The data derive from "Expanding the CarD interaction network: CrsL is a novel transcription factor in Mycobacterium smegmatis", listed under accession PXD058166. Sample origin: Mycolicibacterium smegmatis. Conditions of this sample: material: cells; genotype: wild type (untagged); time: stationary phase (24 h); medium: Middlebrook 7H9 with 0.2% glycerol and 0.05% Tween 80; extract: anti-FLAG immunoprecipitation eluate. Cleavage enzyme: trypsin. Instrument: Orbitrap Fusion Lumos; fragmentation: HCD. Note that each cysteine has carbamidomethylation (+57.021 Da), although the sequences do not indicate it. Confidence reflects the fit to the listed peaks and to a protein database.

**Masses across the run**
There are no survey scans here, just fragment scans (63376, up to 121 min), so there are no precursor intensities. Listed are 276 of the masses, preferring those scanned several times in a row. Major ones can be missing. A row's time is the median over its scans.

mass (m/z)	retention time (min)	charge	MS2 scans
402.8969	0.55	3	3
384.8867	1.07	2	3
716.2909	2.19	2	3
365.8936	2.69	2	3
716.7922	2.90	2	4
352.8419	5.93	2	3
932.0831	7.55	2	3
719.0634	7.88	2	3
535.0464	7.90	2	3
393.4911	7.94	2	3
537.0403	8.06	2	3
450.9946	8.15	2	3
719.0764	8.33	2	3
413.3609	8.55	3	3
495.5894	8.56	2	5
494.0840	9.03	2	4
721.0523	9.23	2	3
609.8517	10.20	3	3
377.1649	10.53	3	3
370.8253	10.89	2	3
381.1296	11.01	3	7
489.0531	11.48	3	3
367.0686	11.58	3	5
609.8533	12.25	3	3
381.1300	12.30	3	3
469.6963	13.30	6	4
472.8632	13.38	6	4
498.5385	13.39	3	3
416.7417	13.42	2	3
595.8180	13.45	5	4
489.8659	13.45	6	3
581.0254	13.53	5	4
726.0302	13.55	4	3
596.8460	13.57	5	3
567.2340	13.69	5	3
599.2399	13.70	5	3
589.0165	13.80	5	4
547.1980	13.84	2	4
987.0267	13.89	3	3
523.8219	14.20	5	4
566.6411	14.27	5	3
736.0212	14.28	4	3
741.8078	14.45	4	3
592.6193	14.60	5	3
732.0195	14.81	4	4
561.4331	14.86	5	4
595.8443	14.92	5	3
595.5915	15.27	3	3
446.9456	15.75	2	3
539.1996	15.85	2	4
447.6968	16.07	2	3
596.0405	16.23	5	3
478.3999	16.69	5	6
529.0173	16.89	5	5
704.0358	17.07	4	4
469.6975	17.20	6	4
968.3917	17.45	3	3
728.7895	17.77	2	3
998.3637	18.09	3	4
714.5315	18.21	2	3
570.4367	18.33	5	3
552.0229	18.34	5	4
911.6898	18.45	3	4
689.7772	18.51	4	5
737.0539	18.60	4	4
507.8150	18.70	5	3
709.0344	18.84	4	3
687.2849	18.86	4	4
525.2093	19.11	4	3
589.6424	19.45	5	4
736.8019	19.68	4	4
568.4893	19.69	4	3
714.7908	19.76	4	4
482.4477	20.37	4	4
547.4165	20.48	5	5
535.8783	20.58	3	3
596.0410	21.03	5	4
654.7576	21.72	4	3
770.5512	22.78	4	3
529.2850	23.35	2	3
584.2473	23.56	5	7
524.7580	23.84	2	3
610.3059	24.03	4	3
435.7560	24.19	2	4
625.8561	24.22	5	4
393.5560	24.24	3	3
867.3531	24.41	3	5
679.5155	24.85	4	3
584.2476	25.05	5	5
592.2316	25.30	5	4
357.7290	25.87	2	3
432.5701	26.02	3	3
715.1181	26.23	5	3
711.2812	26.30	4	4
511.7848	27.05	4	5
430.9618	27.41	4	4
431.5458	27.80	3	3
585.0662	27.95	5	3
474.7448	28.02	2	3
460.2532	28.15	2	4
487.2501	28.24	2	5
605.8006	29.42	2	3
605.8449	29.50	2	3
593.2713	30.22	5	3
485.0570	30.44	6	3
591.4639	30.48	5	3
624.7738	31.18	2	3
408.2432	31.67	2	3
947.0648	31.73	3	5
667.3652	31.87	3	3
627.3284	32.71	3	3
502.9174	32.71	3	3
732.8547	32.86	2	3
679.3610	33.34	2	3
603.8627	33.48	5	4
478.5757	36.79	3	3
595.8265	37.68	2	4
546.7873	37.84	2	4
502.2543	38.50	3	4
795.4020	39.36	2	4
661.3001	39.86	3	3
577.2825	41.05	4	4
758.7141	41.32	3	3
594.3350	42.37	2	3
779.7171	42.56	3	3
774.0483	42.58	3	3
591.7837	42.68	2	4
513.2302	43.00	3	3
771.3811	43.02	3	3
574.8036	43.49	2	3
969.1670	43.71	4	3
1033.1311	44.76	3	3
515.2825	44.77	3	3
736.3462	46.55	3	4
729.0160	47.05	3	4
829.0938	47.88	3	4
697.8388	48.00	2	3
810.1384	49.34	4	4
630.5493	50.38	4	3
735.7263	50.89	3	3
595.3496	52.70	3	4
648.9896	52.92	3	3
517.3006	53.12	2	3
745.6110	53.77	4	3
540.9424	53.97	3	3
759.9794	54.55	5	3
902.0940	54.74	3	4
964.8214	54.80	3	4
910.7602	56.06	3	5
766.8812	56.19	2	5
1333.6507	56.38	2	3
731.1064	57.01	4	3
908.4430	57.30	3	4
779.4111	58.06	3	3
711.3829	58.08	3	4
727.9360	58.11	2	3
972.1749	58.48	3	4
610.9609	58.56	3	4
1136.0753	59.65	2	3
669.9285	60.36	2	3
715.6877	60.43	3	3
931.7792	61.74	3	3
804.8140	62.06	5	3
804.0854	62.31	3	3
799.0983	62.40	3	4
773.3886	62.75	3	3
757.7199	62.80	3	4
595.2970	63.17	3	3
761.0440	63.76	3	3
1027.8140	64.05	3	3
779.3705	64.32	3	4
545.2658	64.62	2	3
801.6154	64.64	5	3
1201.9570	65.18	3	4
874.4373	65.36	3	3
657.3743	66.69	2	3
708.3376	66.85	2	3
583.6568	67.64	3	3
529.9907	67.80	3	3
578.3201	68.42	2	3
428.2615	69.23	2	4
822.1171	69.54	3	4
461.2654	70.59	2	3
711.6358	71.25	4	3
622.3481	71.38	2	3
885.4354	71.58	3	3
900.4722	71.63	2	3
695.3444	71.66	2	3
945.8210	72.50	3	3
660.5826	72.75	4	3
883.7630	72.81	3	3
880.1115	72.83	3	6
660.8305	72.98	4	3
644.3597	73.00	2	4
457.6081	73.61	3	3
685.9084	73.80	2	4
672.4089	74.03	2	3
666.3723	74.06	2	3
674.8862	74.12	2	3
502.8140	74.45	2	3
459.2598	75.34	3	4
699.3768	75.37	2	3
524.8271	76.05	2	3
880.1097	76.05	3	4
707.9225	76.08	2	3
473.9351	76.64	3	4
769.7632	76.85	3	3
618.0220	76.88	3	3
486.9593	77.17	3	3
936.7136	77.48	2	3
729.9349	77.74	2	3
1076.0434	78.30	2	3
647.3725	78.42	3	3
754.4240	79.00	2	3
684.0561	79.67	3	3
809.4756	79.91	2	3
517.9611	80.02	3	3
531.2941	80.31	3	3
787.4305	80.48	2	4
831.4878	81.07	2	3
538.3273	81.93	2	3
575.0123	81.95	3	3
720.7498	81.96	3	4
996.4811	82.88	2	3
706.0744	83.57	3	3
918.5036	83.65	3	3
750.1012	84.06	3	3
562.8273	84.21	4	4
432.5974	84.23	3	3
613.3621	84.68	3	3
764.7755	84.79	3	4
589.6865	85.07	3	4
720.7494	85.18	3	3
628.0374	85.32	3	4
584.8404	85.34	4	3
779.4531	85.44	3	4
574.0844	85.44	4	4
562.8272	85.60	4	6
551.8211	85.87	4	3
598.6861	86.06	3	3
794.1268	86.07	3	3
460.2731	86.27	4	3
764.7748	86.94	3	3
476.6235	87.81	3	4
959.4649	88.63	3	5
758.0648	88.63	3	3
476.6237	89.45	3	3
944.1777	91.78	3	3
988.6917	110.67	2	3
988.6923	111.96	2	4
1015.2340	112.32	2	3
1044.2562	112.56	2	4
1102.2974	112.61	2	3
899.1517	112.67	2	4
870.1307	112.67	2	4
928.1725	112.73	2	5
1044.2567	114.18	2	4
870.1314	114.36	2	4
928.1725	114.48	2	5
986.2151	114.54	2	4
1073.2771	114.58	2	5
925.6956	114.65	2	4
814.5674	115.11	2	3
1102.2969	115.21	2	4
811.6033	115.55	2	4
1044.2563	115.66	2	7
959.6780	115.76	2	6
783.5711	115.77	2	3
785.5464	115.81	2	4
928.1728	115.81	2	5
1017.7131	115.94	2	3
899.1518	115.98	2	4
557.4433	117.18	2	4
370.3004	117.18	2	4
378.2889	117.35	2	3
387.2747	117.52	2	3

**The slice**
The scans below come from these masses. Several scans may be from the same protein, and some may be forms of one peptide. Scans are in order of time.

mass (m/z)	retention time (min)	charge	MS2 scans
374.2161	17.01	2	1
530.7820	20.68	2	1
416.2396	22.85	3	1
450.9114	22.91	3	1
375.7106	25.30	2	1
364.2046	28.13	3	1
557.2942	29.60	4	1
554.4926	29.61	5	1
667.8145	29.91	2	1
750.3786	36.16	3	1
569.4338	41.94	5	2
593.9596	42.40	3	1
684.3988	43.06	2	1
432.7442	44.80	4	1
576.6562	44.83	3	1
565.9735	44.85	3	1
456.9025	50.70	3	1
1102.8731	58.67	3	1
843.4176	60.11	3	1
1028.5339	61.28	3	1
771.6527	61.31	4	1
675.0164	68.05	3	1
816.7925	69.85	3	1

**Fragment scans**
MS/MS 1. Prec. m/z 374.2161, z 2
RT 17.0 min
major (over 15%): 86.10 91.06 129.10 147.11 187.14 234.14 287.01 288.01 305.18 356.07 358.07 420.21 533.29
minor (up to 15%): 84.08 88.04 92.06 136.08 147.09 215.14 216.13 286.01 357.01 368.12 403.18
Sequence: TLIDASK 0.98
From: Universal stress protein MSMEG_3950/MSMEI_3859 (MSMEG_3950, A0QZA1)
Annotation:
- immonium K-NH3, 84.08
- immonium L/I, 86.10
- immonium D, 88.04
- y1-H2O, 129.10
- y1, 147.11
- a2, 187.14
- b2, 215.14
- y2-H2O, 216.13
- y2, 234.14
- y3, 305.18
- y4-NH3, 403.18
- y4, 420.21
- y5, 533.29

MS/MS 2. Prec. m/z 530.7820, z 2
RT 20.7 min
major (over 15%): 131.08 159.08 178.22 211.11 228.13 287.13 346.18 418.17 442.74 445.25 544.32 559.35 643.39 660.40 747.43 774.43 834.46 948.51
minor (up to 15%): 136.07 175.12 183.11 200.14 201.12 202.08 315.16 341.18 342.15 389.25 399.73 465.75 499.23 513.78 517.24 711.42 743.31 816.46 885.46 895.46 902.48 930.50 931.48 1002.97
Sequence: SAQMVVVGNR 0.99
From: Universal stress protein MSMEG_3950/MSMEI_3859 (MSMEG_3950, A0QZA1)
Annotation:
- a2, 131.08
- b2, 159.08
- y1, 175.12
- b3, 287.13
- y3, 346.18
- b4, 418.17
- y4, 445.25
- b5-H2O, 499.23
- b5, 517.24
- y5, 544.32
- y6, 643.39
- y7, 774.43
- y8-NH3, 885.46
- y8, 902.48
Likely interfering peptide: INSSTGIITR/2 at m/z 531.30, with b2 228.13, b3 315.16, y3 389.25, y5 559.35, y6 660.40, y7 747.43, y8 834.46, y9 948.51

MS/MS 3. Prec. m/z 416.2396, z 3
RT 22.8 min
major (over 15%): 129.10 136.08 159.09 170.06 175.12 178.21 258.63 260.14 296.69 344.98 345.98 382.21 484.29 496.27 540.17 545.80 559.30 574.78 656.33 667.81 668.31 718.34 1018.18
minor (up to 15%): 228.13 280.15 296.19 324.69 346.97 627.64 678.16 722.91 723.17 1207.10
Sequence: RVLDGDRFLR 0.99
From: D-isomer specific 2-hydroxyacid dehydrogenase NAD-binding protein (MSMEI_2469, I7G083)
Annotation:
- y1, 175.12
- y4^2, 296.19
- y6^2, 382.21
- b4, 484.29
- y8^2, 496.27
- y9^2, 545.80
- b6, 656.33

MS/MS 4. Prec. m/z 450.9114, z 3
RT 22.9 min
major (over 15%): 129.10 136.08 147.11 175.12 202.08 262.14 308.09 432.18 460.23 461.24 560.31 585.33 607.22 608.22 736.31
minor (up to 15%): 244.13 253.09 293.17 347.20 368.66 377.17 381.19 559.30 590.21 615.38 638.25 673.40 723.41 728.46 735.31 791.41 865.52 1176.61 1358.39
Sequence: MKPSAYLVNTAR 0.90
From: D-isomer specific 2-hydroxyacid dehydrogenase NAD-binding protein (MSMEI_2469, I7G083)
Annotation:
- immonium Y, 136.08
- y1, 175.12
- y3, 347.20
- y4, 461.24
- y5, 560.31
- y6, 673.40
- b7, 791.41
- b11, 1176.61

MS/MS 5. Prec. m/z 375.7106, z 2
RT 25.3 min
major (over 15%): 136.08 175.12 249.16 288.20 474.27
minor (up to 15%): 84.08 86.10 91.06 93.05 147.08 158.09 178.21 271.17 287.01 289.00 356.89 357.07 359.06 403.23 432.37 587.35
Sequence: not identified

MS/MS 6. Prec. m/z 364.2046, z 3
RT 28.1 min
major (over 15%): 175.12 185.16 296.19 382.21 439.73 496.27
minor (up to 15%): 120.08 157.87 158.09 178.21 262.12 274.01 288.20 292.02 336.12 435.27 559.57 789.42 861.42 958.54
Compared with scan 3, this peptide measures about 156.11 Da lighter. Recurring here: scan 3's y1, y4^2, y6^2 and y8^2.
Sequence: VLDGDRFLR 0.99
From: D-isomer specific 2-hydroxyacid dehydrogenase NAD-binding protein (MSMEI_2469, I7G083)
Annotation:
- immonium F, 120.08
- y1-NH3, 158.09
- y1, 175.12
- a2, 185.16
- y2, 288.20
- y4^2, 296.19
- y6^2, 382.21
- y3, 435.27
- y7^2, 439.73
- y8^2, 496.27
- y7-NH3, 861.42

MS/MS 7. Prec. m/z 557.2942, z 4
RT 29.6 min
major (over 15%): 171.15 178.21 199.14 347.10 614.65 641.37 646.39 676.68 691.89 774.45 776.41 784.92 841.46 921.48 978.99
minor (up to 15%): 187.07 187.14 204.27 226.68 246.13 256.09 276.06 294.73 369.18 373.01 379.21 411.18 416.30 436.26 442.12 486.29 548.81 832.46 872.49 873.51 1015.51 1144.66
Sequence: VVADCLGETHGLTVQTEIRK 0.99
From: Universal stress protein MSMEG_3950/MSMEI_3859 (MSMEG_3950, A0QZA1)
Annotation:
- a2, 171.15
- internal AD, 187.07
- b2, 199.14
- internal DC, 276.06
- internal ADC, 347.10
- y6-NH3^2, 379.21
- y3, 416.30
- y16^3, 614.65
- y11^2, 641.37
- y5, 646.39
- y18^3, 676.68
- y12^2, 691.89
- y6, 774.45
- y14-NH3^2, 776.41
- y14^2, 784.92
- y15-H2O^2, 832.46
- y15^2, 841.46
- y7, 873.51
- y16^2, 921.48
- y17^2, 978.99
- y10, 1144.66

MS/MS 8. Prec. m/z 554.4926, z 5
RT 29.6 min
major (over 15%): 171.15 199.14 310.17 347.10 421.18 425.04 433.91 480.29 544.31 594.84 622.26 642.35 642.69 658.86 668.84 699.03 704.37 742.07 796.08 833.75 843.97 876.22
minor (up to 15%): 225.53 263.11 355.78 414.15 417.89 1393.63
Sequence: VVADCLGETHGLTVQTEIRKESVAR 0.90
From: Universal stress protein MSMEG_3950/MSMEI_3859 (MSMEG_3950, A0QZA1)
Annotation:
- a2, 171.15
- b2, 199.14
- internal ADC, 347.10
- y9^2, 544.31
- y10^2, 594.84
- y17^3, 642.35
- y17^3+i, 642.69
- y11^2, 658.86
- y19^3, 704.37
- y20^3, 742.07
- y22^3, 833.75
- y15^2, 843.97

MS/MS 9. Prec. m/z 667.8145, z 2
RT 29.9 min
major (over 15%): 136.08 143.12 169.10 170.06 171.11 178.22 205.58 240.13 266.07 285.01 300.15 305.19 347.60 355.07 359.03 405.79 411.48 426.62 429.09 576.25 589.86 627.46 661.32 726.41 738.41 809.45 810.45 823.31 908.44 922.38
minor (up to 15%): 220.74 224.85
Sequence: GLEIVSCPSCGR 0.90
From: 4-hydroxy-3-methylbut-2-en-1-yl diphosphate synthase (flavodoxin) (ispG, I7G6W8)
Annotation:
- a2, 143.12
- b2, 171.11
- b3, 300.15
- y5, 576.25
- y7, 823.31
- y8, 922.38

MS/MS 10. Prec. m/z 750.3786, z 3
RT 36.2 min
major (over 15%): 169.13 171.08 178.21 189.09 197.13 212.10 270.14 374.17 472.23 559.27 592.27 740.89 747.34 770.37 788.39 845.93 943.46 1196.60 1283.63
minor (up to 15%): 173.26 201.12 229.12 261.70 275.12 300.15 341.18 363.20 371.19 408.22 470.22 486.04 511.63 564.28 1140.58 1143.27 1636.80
Sequence: STVEAAPNPVSGPVPVPVEEHH 0.90
From: Histone-like protein Hns (MSMEG_6438, A0R663)
Annotation:
- internal PV-CO, 169.13
- b2-H2O, 171.08
- b2, 189.09
- internal PV, 197.13
- internal TV, 201.12
- internal PN, 212.10
- internal VE, 229.12
- b3-H2O, 270.14
- y2-H2O, 275.12
- internal VEA, 300.15
- internal PVSG, 341.18
- internal VEAA, 371.19
- y6^2, 374.17
- internal PNPV, 408.22
- b5-H2O, 470.22
- y8^2, 472.23
- b6, 559.27
- internal PVEEH, 592.27
- y6, 747.34
- b8, 770.37
- y15-H2O^2, 788.39
- y16^2, 845.93
- y8, 943.46
- y11, 1196.60
- y12, 1283.63

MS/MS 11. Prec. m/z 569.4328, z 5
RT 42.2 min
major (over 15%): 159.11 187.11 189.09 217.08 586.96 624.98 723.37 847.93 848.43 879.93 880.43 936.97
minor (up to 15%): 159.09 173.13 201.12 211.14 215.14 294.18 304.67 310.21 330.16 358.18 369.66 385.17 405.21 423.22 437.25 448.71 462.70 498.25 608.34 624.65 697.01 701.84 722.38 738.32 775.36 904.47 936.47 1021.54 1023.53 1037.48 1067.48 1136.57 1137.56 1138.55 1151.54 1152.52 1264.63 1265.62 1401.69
Sequence: no confident match
Seems to contain ions of: SVSELPIM(+15.99)HQDWLNGKEFK/4 at m/z 569.29, with b2 187.11, y2 294.18, y3 423.22, y5 608.34, y6 722.38, y8 1021.54, y9 1136.57, b10 1138.55, y10 1264.63, y11 1401.69

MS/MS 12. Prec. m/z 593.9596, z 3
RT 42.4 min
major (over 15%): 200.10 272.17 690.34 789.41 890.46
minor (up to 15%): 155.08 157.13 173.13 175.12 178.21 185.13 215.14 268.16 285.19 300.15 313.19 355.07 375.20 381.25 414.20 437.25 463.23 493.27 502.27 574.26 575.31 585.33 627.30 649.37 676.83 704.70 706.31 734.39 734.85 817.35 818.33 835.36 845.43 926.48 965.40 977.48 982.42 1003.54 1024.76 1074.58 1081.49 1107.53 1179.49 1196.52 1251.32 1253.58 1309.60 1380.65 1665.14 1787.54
Sequence: GAALDVFENEPHIDPR 0.99
From: D-isomer specific 2-hydroxyacid dehydrogenase NAD-binding protein (MSMEI_2469, I7G083)
Annotation:
- y1, 175.12
- b3, 200.10
- y2, 272.17
- a4, 285.19
- internal ALD, 300.15
- b4, 313.19
- internal PHID, 463.23
- y10^2, 627.30
- y11^2, 676.83
- y6, 734.39
- y7-H2O, 845.43
- y8, 977.48
- y10, 1253.58
Likely interfering peptide: LALTVDSLAER/2 at m/z 594.34, with b2 185.13, y3 375.20, y5 575.31, y6 690.34, y7 789.41, y8 890.46, y9 1003.54, y10 1074.58

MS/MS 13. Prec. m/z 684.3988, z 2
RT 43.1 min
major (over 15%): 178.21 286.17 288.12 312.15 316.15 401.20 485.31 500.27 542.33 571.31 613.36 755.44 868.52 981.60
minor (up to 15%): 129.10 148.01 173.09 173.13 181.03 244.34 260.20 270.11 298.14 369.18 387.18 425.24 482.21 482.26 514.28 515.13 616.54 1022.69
Sequence: VDTALLAAAGPQLK 0.99
From: D-isomer specific 2-hydroxyacid dehydrogenase NAD-binding protein (MSMEI_2469, I7G083)
Annotation:
- y1-H2O, 129.10
- internal TA, 173.09
- y2, 260.20
- internal DTA-H2O, 270.11
- internal TAL, 286.17
- internal DTA, 288.12
- b3-H2O, 298.14
- b3, 316.15
- b4-H2O, 369.18
- b4, 387.18
- internal DTAL, 401.20
- b5-H2O, 482.26
- y4, 485.31
- b5, 500.27
- y5, 542.33
- y9, 868.52
- y10, 981.60

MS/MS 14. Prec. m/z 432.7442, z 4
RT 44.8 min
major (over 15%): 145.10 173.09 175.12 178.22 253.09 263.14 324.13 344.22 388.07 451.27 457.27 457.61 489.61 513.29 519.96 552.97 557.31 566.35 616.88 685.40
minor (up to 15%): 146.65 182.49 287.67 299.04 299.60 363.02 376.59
Sequence: ATADHTFALILAATRR 0.99
From: D-isomer specific 2-hydroxyacid dehydrogenase NAD-binding protein (MSMEI_2469, I7G083)
Annotation:
- a2, 145.10
- b2, 173.09
- y1, 175.12
- internal DH, 253.09
- y5^2, 287.67
- internal ADH, 324.13
- y6^2, 344.22
- y12^3, 457.27
- y12^3+i, 457.61
- y15^3, 552.97
- y5-NH3, 557.31
- y10^2, 566.35
- y11^2, 616.88
- y12^2, 685.40

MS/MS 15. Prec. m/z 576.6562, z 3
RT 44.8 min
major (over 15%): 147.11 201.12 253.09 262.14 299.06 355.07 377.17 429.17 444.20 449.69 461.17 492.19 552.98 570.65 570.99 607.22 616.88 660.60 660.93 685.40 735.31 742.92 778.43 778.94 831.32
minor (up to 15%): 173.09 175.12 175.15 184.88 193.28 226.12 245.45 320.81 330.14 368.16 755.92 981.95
Same neutral mass as scan 14, at another charge and at about the same time. The peaks in common include scan 14's b2, y1, y11^2, y12^2 and y15^3.
Sequence: ATADHTFALILAATRR 0.90
From: D-isomer specific 2-hydroxyacid dehydrogenase NAD-binding protein (MSMEI_2469, I7G083)
Annotation:
- b2, 173.09
- y1, 175.12
- b3-H2O, 226.12
- y15^3, 552.98
- prec-H2O^3, 570.65
- prec-H2O^3+i, 570.99
- y11^2, 616.88
- y12^2, 685.40
- y13^2, 742.92
- y14^2, 778.43
- y14^2+i, 778.94

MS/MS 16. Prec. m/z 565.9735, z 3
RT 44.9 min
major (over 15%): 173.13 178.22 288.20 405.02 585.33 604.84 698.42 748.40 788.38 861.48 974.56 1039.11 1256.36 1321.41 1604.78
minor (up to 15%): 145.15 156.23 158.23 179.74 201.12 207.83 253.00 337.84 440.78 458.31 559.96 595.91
Sequence: SLTGEPHLYLPAELR 0.99
From: Coenzyme F420-dependent N5,N10-methylene tetrahydromethanopterin reductase and related flavin-dependent oxidoreductases (Nitriloacetate monooxygenase component A) (MSMEI_3987, I7FGB3)
Annotation:
- a2, 173.13
- b2, 201.12
- y2, 288.20
- prec-H2O^3, 559.96
- y5, 585.33
- y10^2, 604.84
- y6, 698.42
- y13^2, 748.40
- y7, 861.48
- y8, 974.56

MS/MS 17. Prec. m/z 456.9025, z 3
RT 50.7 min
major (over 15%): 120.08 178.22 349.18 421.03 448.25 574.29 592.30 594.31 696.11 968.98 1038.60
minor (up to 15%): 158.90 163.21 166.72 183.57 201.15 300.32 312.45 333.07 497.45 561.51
Sequence: GGFTGMLLGSVSSR 0.60
From: Universal stress protein MSMEG_3950/MSMEI_3859 (MSMEG_3950, A0QZA1), if the peptide is right
Annotation:
- immonium F, 120.08
- y3, 349.18
- y4, 448.25
- y6-H2O, 574.29
- y6, 592.30

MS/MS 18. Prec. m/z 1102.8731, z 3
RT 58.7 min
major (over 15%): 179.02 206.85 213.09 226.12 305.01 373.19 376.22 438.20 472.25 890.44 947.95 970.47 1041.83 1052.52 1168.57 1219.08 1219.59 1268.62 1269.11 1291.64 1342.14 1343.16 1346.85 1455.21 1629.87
Sequence: VSPDPQFVTMTPIDAETSVLSVEDRTDASAK 0.60
From: Uncharacterized protein (MSMEG_4479, A0R0R3), if the peptide is right
Annotation:
- internal PQF, 373.19
- y4, 376.22
- internal PDPQ, 438.20
- internal PQFV, 472.25
- y20^2, 1052.52
- y23^2, 1219.08
- y23^2+i, 1219.59
- y24^2, 1268.62
- y24^2+i, 1269.11
- y12, 1291.64
- y25^2, 1342.14

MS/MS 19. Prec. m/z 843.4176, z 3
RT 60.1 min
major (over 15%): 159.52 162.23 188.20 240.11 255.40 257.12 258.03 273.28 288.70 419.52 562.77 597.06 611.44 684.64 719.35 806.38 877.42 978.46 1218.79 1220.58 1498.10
Sequence: THDVNSTLQQIAELTASGCDIVR 0.90
From: 4-hydroxy-3-methylbut-2-en-1-yl diphosphate synthase (flavodoxin) (ispG, I7G6W8)
Annotation:
- internal QQ, 257.12
- b10^2, 562.77
- y6, 719.35
- y7, 806.38
- y8, 877.42
- y9, 978.46
- y11, 1220.58

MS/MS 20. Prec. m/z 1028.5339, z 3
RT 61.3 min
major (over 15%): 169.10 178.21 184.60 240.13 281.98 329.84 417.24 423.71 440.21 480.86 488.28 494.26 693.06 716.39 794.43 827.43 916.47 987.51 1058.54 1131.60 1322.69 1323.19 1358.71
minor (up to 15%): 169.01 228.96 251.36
Sequence: AEPAAPAPVEKPTAAPVDEIAAAAEEVAAQAK 0.60
From: Histone-like protein Hns (MSMEG_6438, A0R663), if the peptide is right
Annotation:
- internal PA, 169.10
- internal PAA, 240.13
- y4, 417.24
- b5, 440.21
- y5, 488.28
- y10^2, 494.26
- y7, 716.39
- y8-H2O, 827.43
- y9, 916.47
- y10, 987.51
- y11, 1058.54
- y27^2, 1322.69
- y27^2+i, 1323.19

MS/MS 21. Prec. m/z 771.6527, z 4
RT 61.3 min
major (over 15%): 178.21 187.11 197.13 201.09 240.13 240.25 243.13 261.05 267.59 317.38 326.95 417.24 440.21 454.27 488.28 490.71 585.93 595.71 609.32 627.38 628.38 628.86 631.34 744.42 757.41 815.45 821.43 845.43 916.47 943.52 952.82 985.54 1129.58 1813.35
Sequence: AEPAAPAPVEKPTAAPVDEIAAAAEEVAAQAK 0.60
From: Histone-like protein Hns (MSMEG_6438, A0R663), if the peptide is right
Annotation:
- b2, 201.09
- internal PAA, 240.13
- y4, 417.24
- b5, 440.21
- internal PVEK, 454.27
- y5, 488.28
- y8, 845.43
- y9, 916.47
- y12, 1129.58

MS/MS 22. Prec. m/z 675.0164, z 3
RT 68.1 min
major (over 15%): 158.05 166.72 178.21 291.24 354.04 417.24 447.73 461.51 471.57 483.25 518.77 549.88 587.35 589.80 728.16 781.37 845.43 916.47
Sequence: PTAAPVDEIAAAAEEVAAQAK 0.90
From: Histone-like protein Hns (MSMEG_6438, A0R663)
Annotation:
- y4, 417.24
- y6, 587.35
- b8, 781.37
- y8, 845.43
- y9, 916.47

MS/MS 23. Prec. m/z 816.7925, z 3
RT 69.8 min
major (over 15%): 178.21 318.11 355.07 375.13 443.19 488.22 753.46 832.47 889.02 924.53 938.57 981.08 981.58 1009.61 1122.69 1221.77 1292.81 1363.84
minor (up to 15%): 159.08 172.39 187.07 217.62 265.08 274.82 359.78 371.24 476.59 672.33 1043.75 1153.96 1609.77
Sequence: DAMGILAIDNAAAVLAGKPALTPVR 0.99
From: D-isomer specific 2-hydroxyacid dehydrogenase NAD-binding protein (MSMEI_2469, I7G083)
Annotation:
- a2, 159.08
- b2, 187.07
- b3, 318.11
- y3, 371.24
- b4, 375.13
- b5, 488.22
- b7, 672.33
- y7, 753.46
- y17^2, 832.47
- y18^2, 889.02
- y19^2, 924.53
- y9, 938.57
- y20^2, 981.08
- y20^2+i, 981.58
- y10, 1009.61
- y11, 1122.69
- y12, 1221.77
- y13, 1292.81
- y14, 1363.84

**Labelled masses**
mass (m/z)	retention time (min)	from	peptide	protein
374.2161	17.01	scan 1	TLIDASK	MSMEG_3950
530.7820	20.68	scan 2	SAQMVVVGNR	MSMEG_3950
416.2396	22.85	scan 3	RVLDGDRFLR	D-isomer specific 2-hydroxyacid dehydrogenase NAD-binding protein (I7G083)
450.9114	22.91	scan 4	MKPSAYLVNTAR	D-isomer specific 2-hydroxyacid dehydrogenase NAD-binding protein (I7G083)
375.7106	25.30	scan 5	unknown	-
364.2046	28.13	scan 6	VLDGDRFLR	D-isomer specific 2-hydroxyacid dehydrogenase NAD-binding protein (I7G083)
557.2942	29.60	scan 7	VVADCLGETHGLTVQTEIRK	MSMEG_3950
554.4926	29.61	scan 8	VVADCLGETHGLTVQTEIRKESVAR	MSMEG_3950
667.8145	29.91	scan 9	GLEIVSCPSCGR	ispG
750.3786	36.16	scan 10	STVEAAPNPVSGPVPVPVEEHH	Histone-like protein Hns (A0R663)
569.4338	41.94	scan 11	unknown	-
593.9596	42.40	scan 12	GAALDVFENEPHIDPR	D-isomer specific 2-hydroxyacid dehydrogenase NAD-binding protein (I7G083)
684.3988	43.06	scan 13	VDTALLAAAGPQLK	D-isomer specific 2-hydroxyacid dehydrogenase NAD-binding protein (I7G083)
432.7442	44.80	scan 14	ATADHTFALILAATRR	D-isomer specific 2-hydroxyacid dehydrogenase NAD-binding protein (I7G083)
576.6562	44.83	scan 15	ATADHTFALILAATRR	D-isomer specific 2-hydroxyacid dehydrogenase NAD-binding protein (I7G083)
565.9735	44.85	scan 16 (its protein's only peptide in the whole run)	SLTGEPHLYLPAELR	Coenzyme F420-dependent N5,N10-methylene tetrahydromethanopterin reductase and related flavin-dependent oxidoreductases (Nitriloacetate monooxygenase component A) (I7FGB3) (rests on one peptide)
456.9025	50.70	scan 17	GGFTGMLLGSVSSR (uncertain)	MSMEG_3950, if the peptide is right
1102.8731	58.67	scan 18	VSPDPQFVTMTPIDAETSVLSVEDRTDASAK (uncertain)	Uncharacterized protein (A0R0R3), if the peptide is right
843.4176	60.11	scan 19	THDVNSTLQQIAELTASGCDIVR	ispG
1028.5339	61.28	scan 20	AEPAAPAPVEKPTAAPVDEIAAAAEEVAAQAK (uncertain)	Histone-like protein Hns (A0R663), if the peptide is right
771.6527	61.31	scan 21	AEPAAPAPVEKPTAAPVDEIAAAAEEVAAQAK (uncertain)	Histone-like protein Hns (A0R663), if the peptide is right
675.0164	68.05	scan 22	PTAAPVDEIAAAAEEVAAQAK	Histone-like protein Hns (A0R663)
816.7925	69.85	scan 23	DAMGILAIDNAAAVLAGKPALTPVR	D-isomer specific 2-hydroxyacid dehydrogenase NAD-binding protein (I7G083)

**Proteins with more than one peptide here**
- Scans 1, 2, 7 and 8: 4 peptides of Universal stress protein MSMEG_3950/MSMEI_3859 (MSMEG_3950, A0QZA1). These scans cover residues 78-119 of its 294 residues. Scan 17 may belong here too.
- Scans 3, 4, 6, 12, 13, 14, 15 and 23: 7 peptides of D-isomer specific 2-hydroxyacid dehydrogenase NAD-binding protein (MSMEI_2469, I7G083). These scans cover residues 55-68, 102-126, 225-236, 256-271 and 293-317 of its 317 residues.
- Scans 9 and 19: 2 peptides of 4-hydroxy-3-methylbut-2-en-1-yl diphosphate synthase (flavodoxin) (ispG, I7G6W8). These scans cover residues 48-70 and 275-286 of its 388 residues.
- Scans 10 and 22: 2 peptides of Histone-like protein Hns (MSMEG_6438, A0R663). These scans cover residues 90-132 of its 162 residues. Scans 20 and 21 may belong here too.